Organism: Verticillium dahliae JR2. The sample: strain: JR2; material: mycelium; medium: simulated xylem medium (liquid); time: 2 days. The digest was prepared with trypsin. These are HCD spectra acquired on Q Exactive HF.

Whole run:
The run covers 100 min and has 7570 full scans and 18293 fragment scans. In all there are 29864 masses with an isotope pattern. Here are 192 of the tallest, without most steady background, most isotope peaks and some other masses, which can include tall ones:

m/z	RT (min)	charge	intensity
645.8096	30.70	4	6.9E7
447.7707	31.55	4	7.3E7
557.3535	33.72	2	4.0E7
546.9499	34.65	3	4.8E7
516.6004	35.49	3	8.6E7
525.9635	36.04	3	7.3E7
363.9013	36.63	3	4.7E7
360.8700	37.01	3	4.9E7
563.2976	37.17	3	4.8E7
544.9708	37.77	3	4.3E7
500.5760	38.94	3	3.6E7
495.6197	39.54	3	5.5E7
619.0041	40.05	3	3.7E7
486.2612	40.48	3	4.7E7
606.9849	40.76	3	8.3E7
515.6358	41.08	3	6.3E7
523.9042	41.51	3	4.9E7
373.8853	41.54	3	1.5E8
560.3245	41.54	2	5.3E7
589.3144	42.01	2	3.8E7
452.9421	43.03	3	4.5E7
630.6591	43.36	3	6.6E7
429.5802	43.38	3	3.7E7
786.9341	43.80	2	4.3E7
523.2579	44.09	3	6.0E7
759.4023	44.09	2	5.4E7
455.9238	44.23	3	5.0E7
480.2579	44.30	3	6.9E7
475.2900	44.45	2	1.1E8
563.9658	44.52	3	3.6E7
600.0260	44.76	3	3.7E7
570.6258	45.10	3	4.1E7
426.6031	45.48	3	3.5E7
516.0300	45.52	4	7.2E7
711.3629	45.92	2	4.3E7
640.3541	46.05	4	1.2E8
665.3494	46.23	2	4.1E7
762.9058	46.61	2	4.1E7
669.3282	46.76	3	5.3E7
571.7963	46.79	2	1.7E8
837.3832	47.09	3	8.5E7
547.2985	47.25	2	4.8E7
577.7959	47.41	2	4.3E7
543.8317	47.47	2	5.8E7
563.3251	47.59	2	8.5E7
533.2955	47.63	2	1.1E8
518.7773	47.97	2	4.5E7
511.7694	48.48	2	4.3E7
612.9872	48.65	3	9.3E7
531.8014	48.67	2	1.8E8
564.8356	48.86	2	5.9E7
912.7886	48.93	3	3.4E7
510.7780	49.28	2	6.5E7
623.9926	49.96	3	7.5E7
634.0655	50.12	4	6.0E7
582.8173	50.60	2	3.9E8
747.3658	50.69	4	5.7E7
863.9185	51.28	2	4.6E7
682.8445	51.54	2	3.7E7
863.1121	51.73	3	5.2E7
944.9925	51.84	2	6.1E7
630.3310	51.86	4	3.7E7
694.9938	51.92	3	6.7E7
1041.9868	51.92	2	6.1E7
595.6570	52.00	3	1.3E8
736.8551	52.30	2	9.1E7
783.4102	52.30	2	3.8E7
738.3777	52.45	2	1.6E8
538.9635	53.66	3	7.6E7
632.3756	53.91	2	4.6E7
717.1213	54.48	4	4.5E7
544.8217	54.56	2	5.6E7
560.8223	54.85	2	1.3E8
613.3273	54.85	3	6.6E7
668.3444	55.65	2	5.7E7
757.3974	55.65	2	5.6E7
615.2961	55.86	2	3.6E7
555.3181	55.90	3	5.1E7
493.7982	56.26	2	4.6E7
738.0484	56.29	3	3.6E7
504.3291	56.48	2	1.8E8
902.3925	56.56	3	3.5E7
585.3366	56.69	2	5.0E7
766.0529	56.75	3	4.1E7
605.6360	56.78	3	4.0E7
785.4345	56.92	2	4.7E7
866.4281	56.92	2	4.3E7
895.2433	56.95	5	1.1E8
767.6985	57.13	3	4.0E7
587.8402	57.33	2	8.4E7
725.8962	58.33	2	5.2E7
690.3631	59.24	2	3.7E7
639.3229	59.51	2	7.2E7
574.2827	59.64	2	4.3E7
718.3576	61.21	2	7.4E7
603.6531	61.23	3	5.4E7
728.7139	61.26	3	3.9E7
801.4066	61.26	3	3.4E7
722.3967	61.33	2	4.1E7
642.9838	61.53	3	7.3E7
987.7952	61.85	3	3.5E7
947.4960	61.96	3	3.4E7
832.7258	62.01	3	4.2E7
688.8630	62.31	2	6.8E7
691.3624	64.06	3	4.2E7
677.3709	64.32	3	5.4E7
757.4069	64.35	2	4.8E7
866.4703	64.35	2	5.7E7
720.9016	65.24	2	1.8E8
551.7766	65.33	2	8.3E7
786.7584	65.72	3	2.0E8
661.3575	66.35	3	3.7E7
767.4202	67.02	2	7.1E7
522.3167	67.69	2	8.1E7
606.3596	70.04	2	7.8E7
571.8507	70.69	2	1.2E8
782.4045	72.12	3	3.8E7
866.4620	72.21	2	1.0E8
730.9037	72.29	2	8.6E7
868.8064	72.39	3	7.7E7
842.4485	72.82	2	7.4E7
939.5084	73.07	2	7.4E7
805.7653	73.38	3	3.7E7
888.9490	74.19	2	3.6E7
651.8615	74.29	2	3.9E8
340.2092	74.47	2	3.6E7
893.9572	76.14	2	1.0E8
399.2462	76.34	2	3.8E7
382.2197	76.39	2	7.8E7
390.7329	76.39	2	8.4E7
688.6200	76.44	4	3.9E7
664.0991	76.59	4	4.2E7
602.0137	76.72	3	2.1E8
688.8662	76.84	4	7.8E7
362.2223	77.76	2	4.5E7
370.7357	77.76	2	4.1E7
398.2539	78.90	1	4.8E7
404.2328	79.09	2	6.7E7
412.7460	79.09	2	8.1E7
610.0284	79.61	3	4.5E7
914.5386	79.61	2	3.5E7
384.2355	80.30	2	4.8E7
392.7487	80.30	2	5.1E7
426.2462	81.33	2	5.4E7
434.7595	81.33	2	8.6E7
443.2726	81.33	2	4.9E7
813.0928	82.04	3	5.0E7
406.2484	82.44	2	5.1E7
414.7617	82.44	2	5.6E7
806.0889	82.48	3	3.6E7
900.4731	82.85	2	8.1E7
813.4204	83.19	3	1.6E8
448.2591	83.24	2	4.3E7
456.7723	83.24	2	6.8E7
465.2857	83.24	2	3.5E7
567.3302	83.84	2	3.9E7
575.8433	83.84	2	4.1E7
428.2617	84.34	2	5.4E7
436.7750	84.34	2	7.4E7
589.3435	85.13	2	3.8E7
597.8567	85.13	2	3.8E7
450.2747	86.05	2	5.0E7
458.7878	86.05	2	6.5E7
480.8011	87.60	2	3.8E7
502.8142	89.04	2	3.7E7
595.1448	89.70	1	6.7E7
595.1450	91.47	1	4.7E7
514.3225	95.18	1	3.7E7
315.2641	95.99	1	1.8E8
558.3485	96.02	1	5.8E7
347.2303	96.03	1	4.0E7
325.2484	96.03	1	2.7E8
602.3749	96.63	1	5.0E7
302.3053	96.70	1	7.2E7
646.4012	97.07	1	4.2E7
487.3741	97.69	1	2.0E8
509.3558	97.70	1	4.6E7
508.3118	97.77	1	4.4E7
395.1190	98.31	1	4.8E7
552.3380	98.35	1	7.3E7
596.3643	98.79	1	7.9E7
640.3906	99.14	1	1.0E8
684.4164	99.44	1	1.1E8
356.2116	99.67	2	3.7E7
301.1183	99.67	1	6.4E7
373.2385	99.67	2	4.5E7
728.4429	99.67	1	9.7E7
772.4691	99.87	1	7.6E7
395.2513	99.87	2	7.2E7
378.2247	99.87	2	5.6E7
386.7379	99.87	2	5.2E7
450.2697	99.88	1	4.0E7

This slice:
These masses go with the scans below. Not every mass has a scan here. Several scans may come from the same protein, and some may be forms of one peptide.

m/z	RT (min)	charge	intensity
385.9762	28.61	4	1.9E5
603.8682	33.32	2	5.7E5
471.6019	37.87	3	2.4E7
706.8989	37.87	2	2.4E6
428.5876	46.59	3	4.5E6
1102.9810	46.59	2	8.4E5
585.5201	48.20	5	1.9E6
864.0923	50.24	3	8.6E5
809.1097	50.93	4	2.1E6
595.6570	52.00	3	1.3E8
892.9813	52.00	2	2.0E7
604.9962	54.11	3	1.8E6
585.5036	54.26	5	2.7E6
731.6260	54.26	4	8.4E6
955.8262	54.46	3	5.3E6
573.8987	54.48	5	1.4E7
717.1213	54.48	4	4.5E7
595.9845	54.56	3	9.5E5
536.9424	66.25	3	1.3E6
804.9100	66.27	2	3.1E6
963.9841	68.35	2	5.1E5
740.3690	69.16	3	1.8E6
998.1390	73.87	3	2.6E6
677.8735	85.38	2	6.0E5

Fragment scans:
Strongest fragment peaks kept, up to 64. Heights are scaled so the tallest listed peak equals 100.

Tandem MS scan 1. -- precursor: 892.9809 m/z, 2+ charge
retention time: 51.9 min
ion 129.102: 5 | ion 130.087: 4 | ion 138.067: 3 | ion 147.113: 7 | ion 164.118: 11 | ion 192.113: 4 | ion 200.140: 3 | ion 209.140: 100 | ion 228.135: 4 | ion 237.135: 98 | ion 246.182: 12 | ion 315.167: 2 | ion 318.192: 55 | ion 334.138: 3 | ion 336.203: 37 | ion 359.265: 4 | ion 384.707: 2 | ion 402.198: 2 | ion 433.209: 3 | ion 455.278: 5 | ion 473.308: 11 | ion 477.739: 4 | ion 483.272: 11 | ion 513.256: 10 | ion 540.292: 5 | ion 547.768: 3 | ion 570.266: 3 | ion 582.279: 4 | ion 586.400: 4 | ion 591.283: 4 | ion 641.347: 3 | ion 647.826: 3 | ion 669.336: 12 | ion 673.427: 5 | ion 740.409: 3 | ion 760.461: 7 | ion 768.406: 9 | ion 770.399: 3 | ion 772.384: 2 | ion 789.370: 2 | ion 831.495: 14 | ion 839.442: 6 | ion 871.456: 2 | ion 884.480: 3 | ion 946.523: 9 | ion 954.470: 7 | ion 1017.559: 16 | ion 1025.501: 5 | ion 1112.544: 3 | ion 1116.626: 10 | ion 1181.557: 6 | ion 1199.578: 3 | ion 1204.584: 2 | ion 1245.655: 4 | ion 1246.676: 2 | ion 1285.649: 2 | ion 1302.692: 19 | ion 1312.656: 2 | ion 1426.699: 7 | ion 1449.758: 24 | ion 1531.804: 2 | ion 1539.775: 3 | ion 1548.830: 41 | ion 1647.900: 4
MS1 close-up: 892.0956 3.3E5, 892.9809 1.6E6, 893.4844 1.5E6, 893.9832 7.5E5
Fragment annotation: 129.102 (y1-H2O), 130.087 (y1-NH3), 147.113 (y1), 200.140 (internal LN-CO), 209.140 (a2), 228.135 (internal LN), 237.135 (b2), 246.182 (y2), 315.167 (internal SLN), 318.192 (b3-H2O), 334.138 (internal FGE), 336.203 (b3), 359.265 (y3), 402.198 (internal SSLN), 433.209 (internal VFGE), 455.278 (a4), 473.308 (y4), 477.739 (b9 2+), 483.272 (b4), 513.256 (b10 2+), 540.292 (b5), 547.768 (b11-H2O 2+), 586.400 (y5), 591.283 (b12-H2O 2+), 647.826 (b13-H2O 2+), 669.336 (b6), 673.427 (y6), 740.409 (a7), 760.461 (y7), 768.406 (b7), 770.399 (b15 2+), 831.495 (y8), 839.442 (b8), 946.523 (y9), 954.470 (b9), 1017.559 (y10), 1025.501 (b10), 1112.544 (b11), 1116.626 (y11), 1181.557 (b12-H2O), 1199.578 (b12), 1302.692 (y13), 1312.656 (b13), 1426.699 (b14), 1449.758 (y14), 1531.804 (y15-NH3), 1539.775 (b15), 1548.830 (y15), 1647.900 (y16)
Candidate peptides:
1) HVVFGEVADASSLNIVK 99%
Protein: Peptidyl-prolyl cis-trans isomerase (BJF96_g9547, A0A2J8BQY5)

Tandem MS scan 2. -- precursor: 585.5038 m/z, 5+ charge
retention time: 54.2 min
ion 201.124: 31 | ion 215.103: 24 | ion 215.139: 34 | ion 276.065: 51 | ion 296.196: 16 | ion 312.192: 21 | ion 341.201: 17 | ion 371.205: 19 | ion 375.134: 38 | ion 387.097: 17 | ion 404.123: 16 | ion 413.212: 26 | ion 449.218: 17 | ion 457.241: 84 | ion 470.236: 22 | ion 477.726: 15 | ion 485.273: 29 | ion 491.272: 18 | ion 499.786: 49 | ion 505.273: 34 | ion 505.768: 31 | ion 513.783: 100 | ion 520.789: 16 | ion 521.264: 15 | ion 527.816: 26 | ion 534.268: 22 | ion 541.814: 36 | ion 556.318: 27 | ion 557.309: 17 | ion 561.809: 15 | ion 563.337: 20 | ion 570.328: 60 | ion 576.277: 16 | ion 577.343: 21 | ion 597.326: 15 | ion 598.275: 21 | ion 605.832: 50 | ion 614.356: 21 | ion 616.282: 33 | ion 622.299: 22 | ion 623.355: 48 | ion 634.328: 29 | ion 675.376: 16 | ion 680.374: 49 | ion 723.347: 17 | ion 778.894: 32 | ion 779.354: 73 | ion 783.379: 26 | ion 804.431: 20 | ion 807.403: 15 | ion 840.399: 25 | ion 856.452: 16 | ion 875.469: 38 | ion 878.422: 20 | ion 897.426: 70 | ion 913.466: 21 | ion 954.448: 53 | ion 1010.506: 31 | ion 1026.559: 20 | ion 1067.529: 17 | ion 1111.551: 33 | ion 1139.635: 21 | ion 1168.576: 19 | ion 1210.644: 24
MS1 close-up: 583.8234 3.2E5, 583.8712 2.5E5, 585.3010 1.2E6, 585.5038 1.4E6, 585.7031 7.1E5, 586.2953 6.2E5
Fragment annotation: none made
Candidate peptides: unknown

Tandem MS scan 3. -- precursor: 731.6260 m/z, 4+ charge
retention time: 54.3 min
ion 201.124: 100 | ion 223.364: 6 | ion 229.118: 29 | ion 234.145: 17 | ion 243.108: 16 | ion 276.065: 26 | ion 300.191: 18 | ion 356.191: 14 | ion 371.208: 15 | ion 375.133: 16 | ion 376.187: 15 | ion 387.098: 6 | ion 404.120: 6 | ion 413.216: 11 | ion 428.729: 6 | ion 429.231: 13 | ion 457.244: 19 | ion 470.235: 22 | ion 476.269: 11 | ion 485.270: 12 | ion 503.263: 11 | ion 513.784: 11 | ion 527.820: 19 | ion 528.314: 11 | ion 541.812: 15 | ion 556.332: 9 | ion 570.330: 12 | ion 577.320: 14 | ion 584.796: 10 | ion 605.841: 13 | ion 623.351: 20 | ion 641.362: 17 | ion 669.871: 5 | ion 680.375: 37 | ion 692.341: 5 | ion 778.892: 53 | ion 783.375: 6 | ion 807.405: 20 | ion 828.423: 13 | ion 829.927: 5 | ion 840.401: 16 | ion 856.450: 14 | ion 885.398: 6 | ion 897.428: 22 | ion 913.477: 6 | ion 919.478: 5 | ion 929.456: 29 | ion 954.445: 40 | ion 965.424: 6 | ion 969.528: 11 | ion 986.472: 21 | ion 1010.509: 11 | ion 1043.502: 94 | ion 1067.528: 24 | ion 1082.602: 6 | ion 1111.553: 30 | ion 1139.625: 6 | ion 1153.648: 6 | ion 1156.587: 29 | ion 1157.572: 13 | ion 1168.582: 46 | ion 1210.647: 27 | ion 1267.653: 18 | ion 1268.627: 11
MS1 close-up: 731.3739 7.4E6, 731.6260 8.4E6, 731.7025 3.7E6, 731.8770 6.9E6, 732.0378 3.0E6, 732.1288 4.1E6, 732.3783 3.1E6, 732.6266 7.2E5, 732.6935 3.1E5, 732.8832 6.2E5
Fragment annotation: none made
Candidate peptides: not identified

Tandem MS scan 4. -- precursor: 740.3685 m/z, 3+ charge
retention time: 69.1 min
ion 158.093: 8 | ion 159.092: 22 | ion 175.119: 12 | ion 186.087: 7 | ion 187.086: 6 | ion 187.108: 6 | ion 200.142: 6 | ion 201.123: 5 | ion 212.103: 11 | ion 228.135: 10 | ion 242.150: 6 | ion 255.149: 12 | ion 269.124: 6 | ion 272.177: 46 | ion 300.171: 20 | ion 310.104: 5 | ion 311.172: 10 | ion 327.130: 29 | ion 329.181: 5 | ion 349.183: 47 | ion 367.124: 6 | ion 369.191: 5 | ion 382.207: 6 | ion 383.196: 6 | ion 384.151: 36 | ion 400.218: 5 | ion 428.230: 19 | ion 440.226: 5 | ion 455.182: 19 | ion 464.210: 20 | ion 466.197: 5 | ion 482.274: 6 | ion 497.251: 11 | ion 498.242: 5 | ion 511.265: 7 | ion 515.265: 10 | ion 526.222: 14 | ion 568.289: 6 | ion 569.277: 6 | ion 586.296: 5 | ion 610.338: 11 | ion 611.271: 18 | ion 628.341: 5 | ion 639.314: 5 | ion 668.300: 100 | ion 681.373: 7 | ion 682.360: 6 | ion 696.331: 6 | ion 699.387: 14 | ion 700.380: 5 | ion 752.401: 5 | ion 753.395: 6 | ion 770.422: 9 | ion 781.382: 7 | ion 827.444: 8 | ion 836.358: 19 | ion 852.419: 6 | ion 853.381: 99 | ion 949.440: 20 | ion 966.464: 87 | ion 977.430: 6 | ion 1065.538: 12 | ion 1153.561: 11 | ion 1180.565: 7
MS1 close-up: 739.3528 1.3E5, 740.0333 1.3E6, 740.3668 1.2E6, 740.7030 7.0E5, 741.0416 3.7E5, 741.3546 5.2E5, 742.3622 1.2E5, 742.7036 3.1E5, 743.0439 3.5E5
Fragment annotation: 158.093 (y1-NH3), 159.092 (immonium W), 175.119 (y1), 186.087 (internal NA), 201.123 (internal SL), 212.103 (internal PN), 228.135 (internal LN), 242.150 (internal IQ), 269.124 (internal GPN), 272.177 (a2), 300.171 (b2), 311.172 (internal IQS-H2O), 327.130 (internal PND), 329.181 (internal IQS), 349.183 (y3), 384.151 (internal GPND), 400.218 (internal QSLA), 428.230 (b3), 464.210 (y4), 497.251 (b4-H2O), 498.242 (b4-NH3), 515.265 (b4), 610.338 (b5-H2O), 611.271 (y5), 628.341 (b5), 668.300 (y6), 681.373 (b6-H2O), 682.360 (b6-NH3), 696.331 (y13 2+), 699.387 (b6), 752.401 (b7-H2O), 753.395 (b7-NH3), 770.422 (b7), 827.444 (b8), 836.358 (y8-NH3), 852.419 (y17 2+), 853.381 (y8), 949.440 (y9-NH3), 966.464 (y9), 1065.538 (y10), 1153.561 (b11), 1180.565 (y11)
Candidate peptides:
1) WIQSLAAGPNDVLNAGFDSSR via the M+1 peak 99%
Protein: D-isomer specific 2-hydroxyacid dehydrogenase NAD-binding domain-containing protein (BJF96_g5813, A0A2J8D4G8)

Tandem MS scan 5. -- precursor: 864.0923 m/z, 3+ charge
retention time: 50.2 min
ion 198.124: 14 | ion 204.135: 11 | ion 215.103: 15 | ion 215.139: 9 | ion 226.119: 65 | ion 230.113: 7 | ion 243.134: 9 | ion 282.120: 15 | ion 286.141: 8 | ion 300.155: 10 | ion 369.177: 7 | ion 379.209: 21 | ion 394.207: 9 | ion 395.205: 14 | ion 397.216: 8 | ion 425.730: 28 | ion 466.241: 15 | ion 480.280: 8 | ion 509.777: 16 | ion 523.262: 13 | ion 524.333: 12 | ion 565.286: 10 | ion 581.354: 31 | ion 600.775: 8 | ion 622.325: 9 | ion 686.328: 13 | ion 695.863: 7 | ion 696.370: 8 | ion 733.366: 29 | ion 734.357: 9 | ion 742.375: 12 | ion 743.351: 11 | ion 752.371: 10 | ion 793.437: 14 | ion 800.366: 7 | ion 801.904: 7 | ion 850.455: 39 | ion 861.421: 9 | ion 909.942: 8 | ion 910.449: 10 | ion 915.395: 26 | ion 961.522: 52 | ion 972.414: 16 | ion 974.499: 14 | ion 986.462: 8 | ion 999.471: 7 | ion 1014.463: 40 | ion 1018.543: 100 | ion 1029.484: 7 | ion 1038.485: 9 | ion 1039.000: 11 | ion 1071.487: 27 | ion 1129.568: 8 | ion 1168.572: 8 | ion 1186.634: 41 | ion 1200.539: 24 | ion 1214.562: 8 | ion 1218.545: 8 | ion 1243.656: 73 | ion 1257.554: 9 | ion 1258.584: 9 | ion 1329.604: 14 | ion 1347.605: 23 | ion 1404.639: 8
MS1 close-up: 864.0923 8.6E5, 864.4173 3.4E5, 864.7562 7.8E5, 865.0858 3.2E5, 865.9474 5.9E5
Fragment annotation: 198.124 (internal PQ-CO), 215.103 (internal DV), 226.119 (internal PQ), 282.120 (b3), 379.209 (internal GHLA), 394.207 (internal PQPA), 395.205 (b4), 425.730 (y7 2+), 466.241 (b5), 509.777 (y9 2+), 523.262 (b6), 565.286 (y10-NH3 2+), 581.354 (y4), 600.775 (b12 2+), 622.325 (y11 2+), 686.328 (b7), 695.863 (y12 2+), 696.370 (y5), 743.351 (b8), 800.366 (b9), 850.455 (y7), 915.395 (b10), 986.462 (a11), 1014.463 (b11), 1018.543 (y9), 1129.568 (y10-NH3), 1200.539 (b12), 1243.656 (y11), 1329.604 (b13-H2O), 1347.605 (b13)
Candidate peptides:
1) SGHLAGYGGDVWFPQPAPGDH[Carbamidomethyl]VLR 60%
2) SGHLAGYGGDVWFPQPAPGD[Carbamidomethyl]HVLR 10%
Protein: Formate dehydrogenase (BJF96_g1329, A0AA44WQ41), if the peptide is right

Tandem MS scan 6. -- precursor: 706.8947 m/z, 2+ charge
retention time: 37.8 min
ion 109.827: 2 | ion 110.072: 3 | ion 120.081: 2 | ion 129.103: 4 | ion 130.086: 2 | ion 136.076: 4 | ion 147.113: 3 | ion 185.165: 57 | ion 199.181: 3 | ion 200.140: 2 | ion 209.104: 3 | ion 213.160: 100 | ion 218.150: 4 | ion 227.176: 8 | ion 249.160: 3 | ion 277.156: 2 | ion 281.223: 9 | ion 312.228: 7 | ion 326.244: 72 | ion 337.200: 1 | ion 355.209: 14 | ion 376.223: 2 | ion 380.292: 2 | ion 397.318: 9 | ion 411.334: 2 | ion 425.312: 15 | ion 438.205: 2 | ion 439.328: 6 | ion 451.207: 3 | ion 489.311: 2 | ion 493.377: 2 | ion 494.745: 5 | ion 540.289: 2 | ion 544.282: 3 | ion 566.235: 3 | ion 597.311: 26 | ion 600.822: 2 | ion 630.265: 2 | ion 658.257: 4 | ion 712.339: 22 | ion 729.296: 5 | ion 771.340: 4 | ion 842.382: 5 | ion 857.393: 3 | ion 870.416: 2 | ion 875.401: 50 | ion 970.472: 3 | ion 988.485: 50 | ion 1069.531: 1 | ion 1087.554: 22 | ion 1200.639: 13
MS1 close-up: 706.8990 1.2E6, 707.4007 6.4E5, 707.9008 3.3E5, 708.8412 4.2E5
Fragment annotation: 110.072 (immonium H), 129.103 (y1-H2O), 130.086 (y1-NH3), 136.076 (immonium Y), 147.113 (y1), 185.165 (a2), 199.181 (internal LL-CO), 200.140 (y2-H2O), 209.104 (internal HA), 213.160 (b2), 218.150 (y2), 227.176 (internal LL), 249.160 (internal LY-CO), 277.156 (internal LY), 326.244 (b3), 337.200 (y3-H2O), 355.209 (y3), 376.223 (internal VLY), 397.318 (a4), 425.312 (b4), 438.205 (y8 2+), 439.328 (internal LLVL), 489.311 (internal LVLY), 494.745 (y9 2+), 540.289 (y5), 544.282 (y10 2+), 597.311 (y6), 600.822 (y11 2+), 712.339 (y7), 857.393 (y8-H2O), 875.401 (y8), 970.472 (y9-H2O), 988.485 (y9), 1087.554 (y10), 1200.639 (y11)
Candidate peptides:
1) VLLVLYDGGQHAK 99%
Protein: Formate dehydrogenase (BJF96_g1329, A0AA44WQ41)

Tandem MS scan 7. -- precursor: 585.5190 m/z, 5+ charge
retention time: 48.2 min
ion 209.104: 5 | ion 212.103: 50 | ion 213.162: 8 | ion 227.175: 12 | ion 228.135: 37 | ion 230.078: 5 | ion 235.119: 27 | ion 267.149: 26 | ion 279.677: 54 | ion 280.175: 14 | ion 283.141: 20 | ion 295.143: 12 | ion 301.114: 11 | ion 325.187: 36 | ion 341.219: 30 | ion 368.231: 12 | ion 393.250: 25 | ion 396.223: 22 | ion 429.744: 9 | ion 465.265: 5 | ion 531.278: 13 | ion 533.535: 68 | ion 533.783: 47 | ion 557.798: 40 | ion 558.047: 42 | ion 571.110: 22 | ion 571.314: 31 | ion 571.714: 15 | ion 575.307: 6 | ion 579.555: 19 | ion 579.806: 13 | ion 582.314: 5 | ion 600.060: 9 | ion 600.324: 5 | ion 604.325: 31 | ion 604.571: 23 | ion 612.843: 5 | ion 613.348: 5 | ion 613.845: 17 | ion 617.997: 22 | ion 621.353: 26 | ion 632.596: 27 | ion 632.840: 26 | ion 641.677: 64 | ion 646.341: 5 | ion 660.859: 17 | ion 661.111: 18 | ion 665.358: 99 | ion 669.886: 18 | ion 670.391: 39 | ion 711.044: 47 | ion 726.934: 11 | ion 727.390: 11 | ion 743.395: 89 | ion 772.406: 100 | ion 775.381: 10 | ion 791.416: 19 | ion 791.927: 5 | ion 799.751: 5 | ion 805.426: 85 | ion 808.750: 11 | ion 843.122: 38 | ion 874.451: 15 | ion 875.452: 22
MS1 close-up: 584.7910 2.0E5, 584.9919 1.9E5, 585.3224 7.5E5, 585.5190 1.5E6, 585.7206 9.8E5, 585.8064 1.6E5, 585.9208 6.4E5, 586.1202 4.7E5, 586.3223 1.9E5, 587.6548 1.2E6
Fragment annotation: 209.104 (internal HA), 212.103 (internal PN), 213.162 (internal IV), 227.175 (internal LI), 228.135 (internal NL), 230.078 (internal DN), 235.119 (internal PH), 279.677 (y4 2+), 283.141 (b3), 301.114 (internal ADN), 325.187 (internal PNL), 341.219 (internal NLI), 368.231 (a4), 396.223 (b4), 465.265 (b9 2+), 571.110 (y27 5+), 571.314 (y27 5+ isotope), 612.843 (y11-NH3 2+), 613.348 (y11-NH3 2+ isotope), 617.997 (y17 3+), 621.353 (y11 2+), 641.677 (y18 3+), 665.358 (y19 3+), 711.044 (y20 3+), 727.390 (y6-NH3), 743.395 (y21 3+), 772.406 (y22 3+), 791.416 (y14 2+), 805.426 (y23 3+), 843.122 (y24 3+)
Candidate peptides:
1) APNLIVSPHAAGGRPQDAEALIADNLRR via the M+1 peak 60%
Protein: D-isomer specific 2-hydroxyacid dehydrogenase NAD-binding domain-containing protein (BJF96_g5813, A0A2J8D4G8), if the peptide is right

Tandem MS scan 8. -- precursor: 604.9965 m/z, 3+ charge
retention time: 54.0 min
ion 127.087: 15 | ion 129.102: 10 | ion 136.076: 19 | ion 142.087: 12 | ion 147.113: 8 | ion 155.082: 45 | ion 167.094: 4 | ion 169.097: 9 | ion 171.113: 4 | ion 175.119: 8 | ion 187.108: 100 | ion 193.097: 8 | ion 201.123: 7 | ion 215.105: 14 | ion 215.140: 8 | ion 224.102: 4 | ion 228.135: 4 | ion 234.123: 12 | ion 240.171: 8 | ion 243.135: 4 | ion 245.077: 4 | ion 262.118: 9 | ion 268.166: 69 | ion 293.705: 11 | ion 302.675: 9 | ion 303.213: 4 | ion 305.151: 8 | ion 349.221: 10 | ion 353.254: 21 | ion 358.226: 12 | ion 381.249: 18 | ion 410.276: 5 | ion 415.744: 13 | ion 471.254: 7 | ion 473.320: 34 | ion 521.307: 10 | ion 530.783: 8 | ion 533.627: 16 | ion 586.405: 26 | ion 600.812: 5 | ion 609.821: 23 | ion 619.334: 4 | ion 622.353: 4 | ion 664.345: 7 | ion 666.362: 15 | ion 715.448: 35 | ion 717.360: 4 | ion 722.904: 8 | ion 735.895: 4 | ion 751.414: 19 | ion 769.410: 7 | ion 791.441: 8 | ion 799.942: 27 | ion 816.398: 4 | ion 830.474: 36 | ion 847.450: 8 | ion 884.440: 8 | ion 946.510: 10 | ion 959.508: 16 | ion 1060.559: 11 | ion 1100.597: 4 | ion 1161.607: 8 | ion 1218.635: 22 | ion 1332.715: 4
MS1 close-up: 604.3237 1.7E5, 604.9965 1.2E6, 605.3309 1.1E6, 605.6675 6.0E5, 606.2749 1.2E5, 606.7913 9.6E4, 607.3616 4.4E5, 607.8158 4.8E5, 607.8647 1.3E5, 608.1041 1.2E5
Fragment annotation: 127.087 (internal PG-CO), 129.102 (y1-H2O), 147.113 (y1), 155.082 (internal PG), 171.113 (internal GL), 187.108 (a2), 215.105 (b2), 215.140 (internal EL-CO), 243.135 (internal EL), 245.077 (internal EN[Deamidated]), 268.166 (internal PGL), 293.705 (y5 2+), 303.213 (y2), 349.221 (y6-H2O 2+), 358.226 (y6 2+), 381.249 (internal PGLL), 415.744 (y7 2+), 471.254 (y8-H2O 2+), 473.320 (y4), 530.783 (y9 2+), 533.627 (y15 3+), 586.405 (y5), 600.812 (y11-H2O 2+), 609.821 (y11 2+), 666.362 (y12 2+), 715.448 (y6), 722.904 (y13 2+), 751.414 (y14 2+), 799.942 (y15 2+), 830.474 (y7), 959.508 (y8), 1060.559 (y9), 1161.607 (y10), 1218.635 (y11)
Candidate peptides:
1) DVPGLLGTTEN[Deamidated]ELGIRK 99%
Protein: Formate dehydrogenase (BJF96_g1329, A0AA44WQ41)

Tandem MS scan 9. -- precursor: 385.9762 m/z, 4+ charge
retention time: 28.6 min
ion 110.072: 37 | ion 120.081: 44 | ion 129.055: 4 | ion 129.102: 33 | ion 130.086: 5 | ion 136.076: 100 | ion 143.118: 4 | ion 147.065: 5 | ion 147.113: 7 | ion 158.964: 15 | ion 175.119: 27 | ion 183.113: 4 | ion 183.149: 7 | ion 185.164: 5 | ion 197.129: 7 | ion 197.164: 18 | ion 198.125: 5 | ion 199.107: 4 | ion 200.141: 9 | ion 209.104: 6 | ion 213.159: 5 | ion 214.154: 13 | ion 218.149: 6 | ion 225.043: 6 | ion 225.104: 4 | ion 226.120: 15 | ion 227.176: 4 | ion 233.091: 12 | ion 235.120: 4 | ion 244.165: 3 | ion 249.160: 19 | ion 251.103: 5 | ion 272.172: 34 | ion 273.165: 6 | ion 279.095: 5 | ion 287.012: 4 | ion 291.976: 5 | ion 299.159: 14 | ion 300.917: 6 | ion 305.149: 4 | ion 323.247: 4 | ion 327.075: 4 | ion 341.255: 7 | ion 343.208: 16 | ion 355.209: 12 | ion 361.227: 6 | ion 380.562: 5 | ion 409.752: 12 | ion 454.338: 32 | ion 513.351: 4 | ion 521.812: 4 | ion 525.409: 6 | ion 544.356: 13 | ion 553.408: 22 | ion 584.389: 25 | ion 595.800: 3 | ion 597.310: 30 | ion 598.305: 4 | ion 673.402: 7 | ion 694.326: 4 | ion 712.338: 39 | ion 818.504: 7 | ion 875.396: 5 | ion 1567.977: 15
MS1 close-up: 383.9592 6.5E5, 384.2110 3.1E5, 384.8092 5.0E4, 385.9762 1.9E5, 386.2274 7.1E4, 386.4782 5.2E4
Against scan 6, this peptide measures about 128.10 Da heavier. The peaks in common include that scan's y1, y2, y3, y6, y7 and y8. Moved by the same mass: that scan's b2 to 341.255 (b3 here), b3 to 454.338 (b4 here), b4 to 553.408 (b5 here).
Fragment annotation: 110.072 (immonium H), 129.102 (y1-H2O), 130.086 (y1-NH3), 136.076 (immonium Y), 147.113 (y1), 185.164 (internal VL-CO), 200.141 (y2-H2O), 209.104 (internal HA), 213.159 (internal VL), 218.149 (y2), 227.176 (internal LL), 299.159 (y6 2+), 300.917 (y11 4+), 323.247 (b3-H2O), 341.255 (b3), 355.209 (y3), 454.338 (b4), 525.409 (a5), 553.408 (b5), 597.310 (y6), 694.326 (y7-H2O), 712.338 (y7), 875.396 (y8)
Candidate peptides:
1) KVLLVLYDGGQHAK 99%
Protein: Formate dehydrogenase (BJF96_g1329, A0AA44WQ41)

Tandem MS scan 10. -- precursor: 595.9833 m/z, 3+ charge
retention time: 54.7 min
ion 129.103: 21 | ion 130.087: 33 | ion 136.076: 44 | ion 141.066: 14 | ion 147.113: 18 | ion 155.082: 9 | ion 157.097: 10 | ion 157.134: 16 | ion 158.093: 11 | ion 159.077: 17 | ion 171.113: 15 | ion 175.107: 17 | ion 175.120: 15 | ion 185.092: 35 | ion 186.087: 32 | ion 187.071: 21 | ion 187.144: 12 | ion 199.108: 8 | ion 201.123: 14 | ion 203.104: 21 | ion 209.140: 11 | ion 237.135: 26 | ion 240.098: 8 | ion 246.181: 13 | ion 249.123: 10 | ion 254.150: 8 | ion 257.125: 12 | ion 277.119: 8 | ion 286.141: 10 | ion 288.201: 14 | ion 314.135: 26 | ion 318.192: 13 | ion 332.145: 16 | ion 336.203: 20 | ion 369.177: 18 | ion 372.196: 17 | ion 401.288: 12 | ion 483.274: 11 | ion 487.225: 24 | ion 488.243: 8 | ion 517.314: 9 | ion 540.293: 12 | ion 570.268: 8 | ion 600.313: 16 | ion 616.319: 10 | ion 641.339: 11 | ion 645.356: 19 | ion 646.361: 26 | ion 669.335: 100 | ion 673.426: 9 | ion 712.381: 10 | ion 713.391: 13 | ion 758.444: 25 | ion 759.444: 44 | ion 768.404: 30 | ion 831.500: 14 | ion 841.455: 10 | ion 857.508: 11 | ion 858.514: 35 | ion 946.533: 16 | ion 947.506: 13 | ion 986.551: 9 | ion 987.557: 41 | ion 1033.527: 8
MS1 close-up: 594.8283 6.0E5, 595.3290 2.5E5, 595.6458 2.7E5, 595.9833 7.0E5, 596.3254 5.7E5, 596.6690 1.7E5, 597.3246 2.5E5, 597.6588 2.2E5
Fragment annotation: 129.103 (y1-H2O), 130.087 (y1-NH3), 147.113 (y1), 209.140 (a2), 237.135 (b2), 246.181 (y2), 286.141 (internal GEV), 318.192 (b3-H2O), 336.203 (b3), 483.274 (b4), 540.293 (b5), 641.339 (a6), 669.335 (b6), 673.426 (y6), 768.404 (b7), 831.500 (y8), 946.533 (y9)
Candidate peptides:
1) HVVFGEVADASSLNIVK via the M+1 peak 35%
2) HVVFGEVADASSLN[Deamidated]IVK 5%
Protein: Peptidyl-prolyl cis-trans isomerase (BJF96_g9547, A0A2J8BQY5), if the peptide is right

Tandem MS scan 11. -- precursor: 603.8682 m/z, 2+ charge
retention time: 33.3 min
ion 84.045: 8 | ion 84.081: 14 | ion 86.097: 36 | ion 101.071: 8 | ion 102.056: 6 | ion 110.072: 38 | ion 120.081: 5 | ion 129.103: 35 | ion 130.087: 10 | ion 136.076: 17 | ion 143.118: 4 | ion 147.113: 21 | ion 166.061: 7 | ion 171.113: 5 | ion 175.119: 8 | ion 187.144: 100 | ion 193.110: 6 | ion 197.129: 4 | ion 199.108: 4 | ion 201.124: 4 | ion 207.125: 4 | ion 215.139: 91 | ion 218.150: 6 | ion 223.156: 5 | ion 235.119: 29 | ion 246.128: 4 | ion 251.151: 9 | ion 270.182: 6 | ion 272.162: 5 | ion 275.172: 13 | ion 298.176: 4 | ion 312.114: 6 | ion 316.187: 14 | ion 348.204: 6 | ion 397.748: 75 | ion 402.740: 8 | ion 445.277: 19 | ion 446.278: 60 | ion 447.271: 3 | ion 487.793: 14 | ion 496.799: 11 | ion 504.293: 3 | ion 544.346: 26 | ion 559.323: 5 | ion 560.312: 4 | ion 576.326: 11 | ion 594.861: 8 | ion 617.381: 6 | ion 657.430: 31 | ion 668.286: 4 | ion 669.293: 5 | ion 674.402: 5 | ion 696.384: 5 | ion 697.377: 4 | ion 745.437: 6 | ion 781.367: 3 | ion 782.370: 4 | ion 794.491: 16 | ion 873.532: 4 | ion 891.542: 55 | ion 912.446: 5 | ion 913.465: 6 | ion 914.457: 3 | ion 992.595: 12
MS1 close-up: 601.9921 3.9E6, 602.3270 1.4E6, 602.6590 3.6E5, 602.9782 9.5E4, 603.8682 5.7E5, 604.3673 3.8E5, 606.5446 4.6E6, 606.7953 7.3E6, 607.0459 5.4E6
Fragment annotation: 84.081 (immonium K-NH3), 86.097 (immonium L/I), 110.072 (immonium H), 129.103 (y1-H2O), 130.087 (y1-NH3), 143.118 (internal GL-CO), 147.113 (y1), 171.113 (internal GL), 187.144 (a2), 197.129 (b2-H2O), 199.108 (internal TP), 201.124 (y2-NH3), 207.125 (internal PH-CO), 215.139 (b2), 218.150 (y2), 223.156 (internal HL-CO), 235.119 (internal PH), 251.151 (internal HL), 270.182 (internal LVG), 275.172 (y3), 298.176 (b3-H2O), 316.187 (b3), 348.204 (internal PHL), 397.748 (y8 2+), 445.277 (y5), 446.278 (y9 2+), 447.271 (internal PHLV), 487.793 (y10-H2O 2+), 496.799 (y10 2+), 504.293 (internal PHLVG), 544.346 (y6), 594.861 (precursor-H2O 2+), 617.381 (internal PHLVGL), 657.430 (y7), 794.491 (y8), 891.542 (y9), 992.595 (y10)
Candidate peptides:
1) TLTPHLVGLGAK 99%
Protein: D-isomer specific 2-hydroxyacid dehydrogenase NAD-binding domain-containing protein (BJF96_g5813, A0A2J8D4G8)

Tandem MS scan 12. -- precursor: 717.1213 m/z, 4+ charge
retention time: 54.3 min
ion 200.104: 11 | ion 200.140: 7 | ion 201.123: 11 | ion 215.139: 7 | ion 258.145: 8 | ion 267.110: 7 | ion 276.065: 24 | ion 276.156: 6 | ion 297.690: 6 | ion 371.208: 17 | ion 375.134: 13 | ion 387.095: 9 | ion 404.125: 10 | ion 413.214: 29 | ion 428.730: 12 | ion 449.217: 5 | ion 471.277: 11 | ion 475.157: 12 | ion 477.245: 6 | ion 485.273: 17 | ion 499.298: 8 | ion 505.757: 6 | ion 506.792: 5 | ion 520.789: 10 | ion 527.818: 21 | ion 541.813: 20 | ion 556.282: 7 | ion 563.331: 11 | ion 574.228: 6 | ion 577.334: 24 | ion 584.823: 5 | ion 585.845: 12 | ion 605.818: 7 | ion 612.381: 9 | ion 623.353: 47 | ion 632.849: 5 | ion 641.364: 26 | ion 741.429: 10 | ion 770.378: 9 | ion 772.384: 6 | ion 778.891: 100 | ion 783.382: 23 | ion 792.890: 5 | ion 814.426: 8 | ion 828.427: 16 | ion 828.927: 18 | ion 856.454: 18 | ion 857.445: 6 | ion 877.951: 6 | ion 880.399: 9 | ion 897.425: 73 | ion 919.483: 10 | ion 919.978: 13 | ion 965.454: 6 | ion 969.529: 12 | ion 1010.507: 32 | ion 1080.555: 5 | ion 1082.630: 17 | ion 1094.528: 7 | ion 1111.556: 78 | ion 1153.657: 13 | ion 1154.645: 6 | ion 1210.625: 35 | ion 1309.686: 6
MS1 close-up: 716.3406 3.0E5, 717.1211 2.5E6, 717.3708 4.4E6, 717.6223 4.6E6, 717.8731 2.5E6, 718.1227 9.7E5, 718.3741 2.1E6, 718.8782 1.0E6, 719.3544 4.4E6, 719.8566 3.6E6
Fragment annotation: 200.104 (internal AQ), 201.123 (internal VT), 215.139 (internal TI), 258.145 (y2-H2O), 267.110 (internal HE), 276.065 (internal C[Carbamidomethyl]D), 276.156 (y2), 297.690 (b5-H2O 2+), 371.208 (b3), 375.134 (internal C[Carbamidomethyl]DV), 404.125 (internal QC[Carbamidomethyl]D), 413.214 (y3), 428.730 (b7 2+), 449.217 (y7 2+), 475.157 (internal AQC[Carbamidomethyl]D), 477.245 (internal PLHE), 485.273 (b8 2+), 499.298 (b4), 505.757 (y8 2+), 541.813 (b9 2+), 556.282 (y9 2+), 577.334 (b10 2+), 605.818 (y10 2+), 612.381 (b5), 623.353 (y5), 632.849 (b11-NH3 2+), 641.364 (b11 2+), 741.429 (b6), 770.378 (b13-NH3 2+), 778.891 (b13 2+), 783.382 (y6), 792.890 (y13 2+), 828.427 (b14 2+), 828.927 (b14 2+ isotope), 856.454 (b7), 877.951 (b15 2+), 880.399 (y7-NH3), 897.425 (y7), 919.483 (b16-H2O 2+), 919.978 (b16-NH3 2+), 969.529 (b8), 1010.507 (y8), 1082.630 (b9), 1094.528 (y9-NH3), 1111.556 (y9), 1153.657 (b10), 1210.625 (y10), 1309.686 (y11)
Candidate peptides:
1) RVDKLEDLLAQC[Carbamidomethyl]DVVTINC[Carbamidomethyl]PLHEK 99%
Protein: Formate dehydrogenase (BJF96_g1329, A0AA44WQ41)

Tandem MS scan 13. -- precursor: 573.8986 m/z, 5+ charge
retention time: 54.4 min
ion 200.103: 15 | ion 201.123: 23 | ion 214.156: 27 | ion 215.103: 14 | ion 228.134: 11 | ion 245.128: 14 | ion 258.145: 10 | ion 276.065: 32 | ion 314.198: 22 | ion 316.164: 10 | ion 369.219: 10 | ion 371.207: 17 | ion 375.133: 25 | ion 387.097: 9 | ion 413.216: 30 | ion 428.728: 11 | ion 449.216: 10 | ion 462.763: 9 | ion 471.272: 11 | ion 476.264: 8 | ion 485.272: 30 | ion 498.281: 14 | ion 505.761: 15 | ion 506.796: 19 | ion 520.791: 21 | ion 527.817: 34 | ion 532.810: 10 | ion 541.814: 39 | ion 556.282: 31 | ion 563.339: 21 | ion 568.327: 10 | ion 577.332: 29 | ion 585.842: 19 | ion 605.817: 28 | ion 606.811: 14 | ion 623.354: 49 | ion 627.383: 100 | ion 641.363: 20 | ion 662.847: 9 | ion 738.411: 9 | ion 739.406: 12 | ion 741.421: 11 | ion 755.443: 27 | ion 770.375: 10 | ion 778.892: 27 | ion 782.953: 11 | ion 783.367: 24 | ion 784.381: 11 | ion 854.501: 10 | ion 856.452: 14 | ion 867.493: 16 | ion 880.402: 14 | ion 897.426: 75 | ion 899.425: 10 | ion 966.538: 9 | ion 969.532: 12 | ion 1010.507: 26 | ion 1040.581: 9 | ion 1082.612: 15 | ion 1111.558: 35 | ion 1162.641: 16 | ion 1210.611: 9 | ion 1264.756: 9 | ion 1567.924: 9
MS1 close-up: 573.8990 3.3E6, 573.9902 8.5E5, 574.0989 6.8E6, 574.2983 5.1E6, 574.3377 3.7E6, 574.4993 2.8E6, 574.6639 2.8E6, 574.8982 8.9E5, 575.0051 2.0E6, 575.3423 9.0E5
The same neutral mass as scan 12, in a different charge state and at about the same time. The peaks in common include that scan's y7, y7 2+, y8, y8 2+, y9, y9 2+, y10 and y10 2+.
Fragment annotation: 200.103 (internal AQ), 201.123 (internal VT), 215.103 (internal VD), 228.134 (internal IN), 258.145 (y2-H2O), 276.065 (internal C[Carbamidomethyl]D), 371.207 (b3), 375.133 (internal C[Carbamidomethyl]DV), 413.216 (y3), 428.728 (b7 2+), 449.216 (y7 2+), 476.264 (b8-H2O 2+), 485.272 (b8 2+), 505.761 (y8 2+), 532.810 (b9-H2O 2+), 541.814 (b9 2+), 556.282 (y9 2+), 568.327 (b10-H2O 2+), 577.332 (b10 2+), 605.817 (y10 2+), 623.354 (y5), 641.363 (b11 2+), 741.421 (b6), 770.375 (b13-NH3 2+), 778.892 (b13 2+), 856.452 (b7), 880.402 (y7-NH3), 897.426 (y7), 969.532 (b8), 1010.507 (y8), 1082.612 (b9), 1111.558 (y9), 1210.611 (y10)
Candidate peptides:
1) RVDKLEDLLAQC[Carbamidomethyl]DVVTINC[Carbamidomethyl]PLHEK 99%
Protein: Formate dehydrogenase (BJF96_g1329, A0AA44WQ41)

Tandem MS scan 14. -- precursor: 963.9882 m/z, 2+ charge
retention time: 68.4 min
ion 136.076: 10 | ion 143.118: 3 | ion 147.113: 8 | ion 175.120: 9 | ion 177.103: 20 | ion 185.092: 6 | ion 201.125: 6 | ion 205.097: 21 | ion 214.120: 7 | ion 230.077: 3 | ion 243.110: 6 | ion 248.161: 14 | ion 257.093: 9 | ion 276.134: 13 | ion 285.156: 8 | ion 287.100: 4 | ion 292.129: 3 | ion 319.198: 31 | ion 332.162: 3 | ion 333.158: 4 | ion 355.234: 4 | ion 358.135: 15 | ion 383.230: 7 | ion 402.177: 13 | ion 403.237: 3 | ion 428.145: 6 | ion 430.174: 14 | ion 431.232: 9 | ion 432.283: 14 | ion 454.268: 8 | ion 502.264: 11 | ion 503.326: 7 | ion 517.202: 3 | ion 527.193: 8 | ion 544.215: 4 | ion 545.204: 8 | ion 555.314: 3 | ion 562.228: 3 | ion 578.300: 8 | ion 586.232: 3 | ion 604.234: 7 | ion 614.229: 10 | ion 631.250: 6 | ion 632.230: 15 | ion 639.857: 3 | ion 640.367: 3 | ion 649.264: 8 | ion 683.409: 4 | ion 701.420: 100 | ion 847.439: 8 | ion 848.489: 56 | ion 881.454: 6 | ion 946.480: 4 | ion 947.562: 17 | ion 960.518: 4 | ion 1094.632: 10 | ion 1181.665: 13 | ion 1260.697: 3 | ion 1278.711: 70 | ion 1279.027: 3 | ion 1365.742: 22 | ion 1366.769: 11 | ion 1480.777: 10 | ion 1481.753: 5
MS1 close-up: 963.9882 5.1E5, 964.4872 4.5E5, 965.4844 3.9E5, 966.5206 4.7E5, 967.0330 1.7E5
Fragment annotation: 147.113 (y1), 177.103 (a2), 185.092 (internal SP), 205.097 (b2), 230.077 (internal ND), 243.110 (internal AGN), 248.161 (y2), 276.134 (b3), 287.100 (internal GND), 319.198 (y3), 332.162 (internal PSF), 333.158 (b4), 358.135 (internal AGND), 383.230 (internal PTAI), 430.174 (b5-NH3), 431.232 (internal PSFV), 432.283 (y4), 454.268 (internal PTAIA), 503.326 (y5), 544.215 (b6-H2O), 545.204 (b6-NH3), 555.314 (internal PTAIAT), 562.228 (b6), 578.300 (internal PSFVF), 631.250 (b7-H2O), 632.230 (b7-NH3), 639.857 (y12 2+), 649.264 (b7), 683.409 (y7-H2O), 701.420 (y7), 848.489 (y8), 947.562 (y9), 1094.632 (y10), 1181.665 (y11), 1260.697 (y12-H2O), 1278.711 (y12), 1365.742 (y13), 1480.777 (y14)
Candidate peptides:
1) GFAGNDSPSFVFPTAIATK 99%
Protein: Actin-related protein 3 (BJF96_g4111, A0AA44WKV7)

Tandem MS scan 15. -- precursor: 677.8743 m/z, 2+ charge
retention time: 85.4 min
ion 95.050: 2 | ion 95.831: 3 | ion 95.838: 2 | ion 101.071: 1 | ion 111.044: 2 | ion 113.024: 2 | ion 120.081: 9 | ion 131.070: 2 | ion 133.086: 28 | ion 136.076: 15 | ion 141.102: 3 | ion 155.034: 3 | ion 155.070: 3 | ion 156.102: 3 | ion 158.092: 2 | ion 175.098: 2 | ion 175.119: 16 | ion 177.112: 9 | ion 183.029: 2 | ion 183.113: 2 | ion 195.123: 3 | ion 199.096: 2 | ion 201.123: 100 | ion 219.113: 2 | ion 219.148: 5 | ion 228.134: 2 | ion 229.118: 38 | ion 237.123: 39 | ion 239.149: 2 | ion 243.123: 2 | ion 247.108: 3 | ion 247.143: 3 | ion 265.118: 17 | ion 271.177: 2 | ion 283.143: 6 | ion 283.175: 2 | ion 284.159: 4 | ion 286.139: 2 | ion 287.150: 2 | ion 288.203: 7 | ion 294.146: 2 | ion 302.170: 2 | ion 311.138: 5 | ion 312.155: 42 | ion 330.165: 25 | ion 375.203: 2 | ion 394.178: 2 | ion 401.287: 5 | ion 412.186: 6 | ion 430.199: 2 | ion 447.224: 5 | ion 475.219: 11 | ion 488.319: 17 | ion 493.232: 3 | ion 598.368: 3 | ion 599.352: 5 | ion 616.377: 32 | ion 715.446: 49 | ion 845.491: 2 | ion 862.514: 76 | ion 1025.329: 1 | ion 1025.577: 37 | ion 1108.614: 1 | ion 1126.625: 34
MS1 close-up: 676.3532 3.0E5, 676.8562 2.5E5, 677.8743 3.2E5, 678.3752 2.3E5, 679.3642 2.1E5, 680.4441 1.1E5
Fragment annotation: 101.071 (immonium Q), 120.081 (immonium F), 136.076 (immonium Y), 158.092 (y1-NH3), 175.119 (y1), 201.123 (a2), 219.148 (internal FV-CO), 228.134 (internal VQ), 229.118 (b2), 237.123 (internal TY-CO), 247.108 (internal TY-H2O), 247.143 (internal FV), 265.118 (internal TY), 271.177 (y2-NH3), 283.143 (internal YF-CO), 288.203 (y2), 302.170 (a3), 311.138 (internal YF), 312.155 (b3-H2O), 330.165 (b3), 375.203 (internal FVQ), 394.178 (internal TYF-H2O), 401.287 (y3), 412.186 (internal TYF), 475.219 (b4-H2O), 488.319 (y4), 493.232 (b4), 598.368 (y5-H2O), 599.352 (y5-NH3), 616.377 (y5), 715.446 (y6), 845.491 (y7-NH3), 862.514 (y7), 1025.577 (y8), 1108.614 (y9-H2O), 1126.625 (y9)
Candidate peptides:
1) DITYFVQSLLR 99%
Protein: Actin-related protein 3 (BJF96_g4111, A0AA44WKV7)

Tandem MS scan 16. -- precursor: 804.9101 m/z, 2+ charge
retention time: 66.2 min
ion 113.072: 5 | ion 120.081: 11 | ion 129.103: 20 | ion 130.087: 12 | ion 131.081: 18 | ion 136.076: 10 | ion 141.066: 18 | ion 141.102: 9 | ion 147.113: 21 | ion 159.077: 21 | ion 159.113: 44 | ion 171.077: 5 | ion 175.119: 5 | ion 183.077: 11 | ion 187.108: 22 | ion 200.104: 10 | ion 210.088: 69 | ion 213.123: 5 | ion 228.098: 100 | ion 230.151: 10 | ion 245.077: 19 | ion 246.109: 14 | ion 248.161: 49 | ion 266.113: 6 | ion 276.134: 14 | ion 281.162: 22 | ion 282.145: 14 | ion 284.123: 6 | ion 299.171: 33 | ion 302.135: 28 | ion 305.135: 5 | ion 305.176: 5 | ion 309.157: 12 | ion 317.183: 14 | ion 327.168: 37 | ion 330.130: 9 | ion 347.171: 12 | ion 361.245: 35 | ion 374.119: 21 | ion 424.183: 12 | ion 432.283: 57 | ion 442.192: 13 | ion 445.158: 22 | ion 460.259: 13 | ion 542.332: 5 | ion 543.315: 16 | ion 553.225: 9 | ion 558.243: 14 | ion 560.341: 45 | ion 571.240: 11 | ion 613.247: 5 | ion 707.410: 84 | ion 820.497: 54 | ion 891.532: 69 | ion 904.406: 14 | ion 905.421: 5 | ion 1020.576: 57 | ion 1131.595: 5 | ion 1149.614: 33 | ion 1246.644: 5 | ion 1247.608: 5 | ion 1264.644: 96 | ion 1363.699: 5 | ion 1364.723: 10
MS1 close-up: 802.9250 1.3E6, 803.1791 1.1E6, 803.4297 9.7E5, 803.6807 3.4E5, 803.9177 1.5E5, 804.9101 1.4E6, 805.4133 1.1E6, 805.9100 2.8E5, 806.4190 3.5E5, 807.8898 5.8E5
Fragment annotation: 120.081 (immonium F), 129.103 (y1-H2O), 130.087 (y1-NH3), 131.081 (a2), 141.066 (b2-H2O), 147.113 (y1), 159.077 (b2), 159.113 (internal SV-CO), 187.108 (internal SV), 200.104 (internal QA), 228.098 (b3-H2O), 230.151 (y2-H2O), 245.077 (internal DE), 246.109 (b3), 248.161 (y2), 276.134 (internal FQ), 284.123 (internal SVD-H2O), 302.135 (internal SVD), 327.168 (b4-H2O), 330.130 (internal EEA), 347.171 (internal FQA), 361.245 (y3), 374.119 (internal DEE), 432.283 (y4), 442.192 (b5-H2O), 445.158 (internal DEEA), 460.259 (internal ALFQ), 542.332 (y5-H2O), 543.315 (y5-NH3), 560.341 (y5), 571.240 (b6-H2O), 707.410 (y6), 820.497 (y7), 891.532 (y8), 1020.576 (y9), 1149.614 (y10), 1246.644 (y11-H2O), 1247.608 (y11-NH3), 1264.644 (y11)
Candidate peptides:
1) GTSVDEEALFQALTK 99%
Protein: D-isomer specific 2-hydroxyacid dehydrogenase NAD-binding domain-containing protein (BJF96_g5813, A0A2J8D4G8)

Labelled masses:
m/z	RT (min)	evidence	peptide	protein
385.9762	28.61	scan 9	KVLLVLYDGGQHAK	Formate dehydrogenase (A0AA44WQ41)
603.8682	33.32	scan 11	TLTPHLVGLGAK	D-isomer specific 2-hydroxyacid dehydrogenase NAD-binding domain-containing protein (A0A2J8D4G8)
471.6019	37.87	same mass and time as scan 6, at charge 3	VLLVLYDGGQHAK	Formate dehydrogenase (A0AA44WQ41)
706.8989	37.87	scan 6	VLLVLYDGGQHAK	Formate dehydrogenase (A0AA44WQ41)
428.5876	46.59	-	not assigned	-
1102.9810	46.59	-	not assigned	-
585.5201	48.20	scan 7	APNLIVSPHAAGGRPQDAEALIADNLRR via the M+1 peak (uncertain)	D-isomer specific 2-hydroxyacid dehydrogenase NAD-binding domain-containing protein (A0A2J8D4G8), if the peptide is right
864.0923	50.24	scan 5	SGHLAGYGGDVWFPQPAPGDH[Carbamidomethyl]VLR (uncertain)	Formate dehydrogenase (A0AA44WQ41), if the peptide is right
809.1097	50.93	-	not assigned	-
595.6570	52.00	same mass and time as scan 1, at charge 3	HVVFGEVADASSLNIVK	Peptidyl-prolyl cis-trans isomerase (A0A2J8BQY5)
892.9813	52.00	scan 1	HVVFGEVADASSLNIVK	Peptidyl-prolyl cis-trans isomerase (A0A2J8BQY5)
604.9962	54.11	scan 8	DVPGLLGTTEN[Deamidated]ELGIRK	Formate dehydrogenase (A0AA44WQ41)
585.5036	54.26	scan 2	not assigned	-
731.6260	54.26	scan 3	not assigned	-
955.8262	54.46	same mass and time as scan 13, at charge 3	RVDKLEDLLAQC[Carbamidomethyl]DVVTINC[Carbamidomethyl]PLHEK	Formate dehydrogenase (A0AA44WQ41)
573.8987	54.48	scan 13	RVDKLEDLLAQC[Carbamidomethyl]DVVTINC[Carbamidomethyl]PLHEK	Formate dehydrogenase (A0AA44WQ41)
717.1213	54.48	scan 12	RVDKLEDLLAQC[Carbamidomethyl]DVVTINC[Carbamidomethyl]PLHEK	Formate dehydrogenase (A0AA44WQ41)
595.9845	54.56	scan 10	HVVFGEVADASSLNIVK via the M+1 peak (only a guess)	Peptidyl-prolyl cis-trans isomerase (A0A2J8BQY5), if the peptide is right
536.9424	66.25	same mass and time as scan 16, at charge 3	GTSVDEEALFQALTK	D-isomer specific 2-hydroxyacid dehydrogenase NAD-binding domain-containing protein (A0A2J8D4G8)
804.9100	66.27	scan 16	GTSVDEEALFQALTK	D-isomer specific 2-hydroxyacid dehydrogenase NAD-binding domain-containing protein (A0A2J8D4G8)
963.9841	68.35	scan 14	GFAGNDSPSFVFPTAIATK	Actin-related protein 3 (A0AA44WKV7)
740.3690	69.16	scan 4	WIQSLAAGPNDVLNAGFDSSR via the M+1 peak	D-isomer specific 2-hydroxyacid dehydrogenase NAD-binding domain-containing protein (A0A2J8D4G8)
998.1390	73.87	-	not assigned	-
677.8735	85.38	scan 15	DITYFVQSLLR	Actin-related protein 3 (A0AA44WKV7)

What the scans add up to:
- Scans 4, 11 and 16: 3 peptides of D-isomer specific 2-hydroxyacid dehydrogenase NAD-binding domain-containing protein (BJF96_g5813, A0A2J8D4G8). These scans cover residues 64-84, 160-171 and 237-251 of its 314 residues. Scan 7 may belong here too.
- Scans 6, 8, 9, 12 and 13: 4 peptides of Formate dehydrogenase (BJF96_g1329, A0AA44WQ41). These scans cover residues 3-33 and 212-235 of its 370 residues. Scan 5 may belong here too.
- Scans 14 and 15: 2 peptides of Actin-related protein 3 (BJF96_g4111, A0AA44WKV7). These scans cover residues 20-38 and 224-234 of its 439 residues.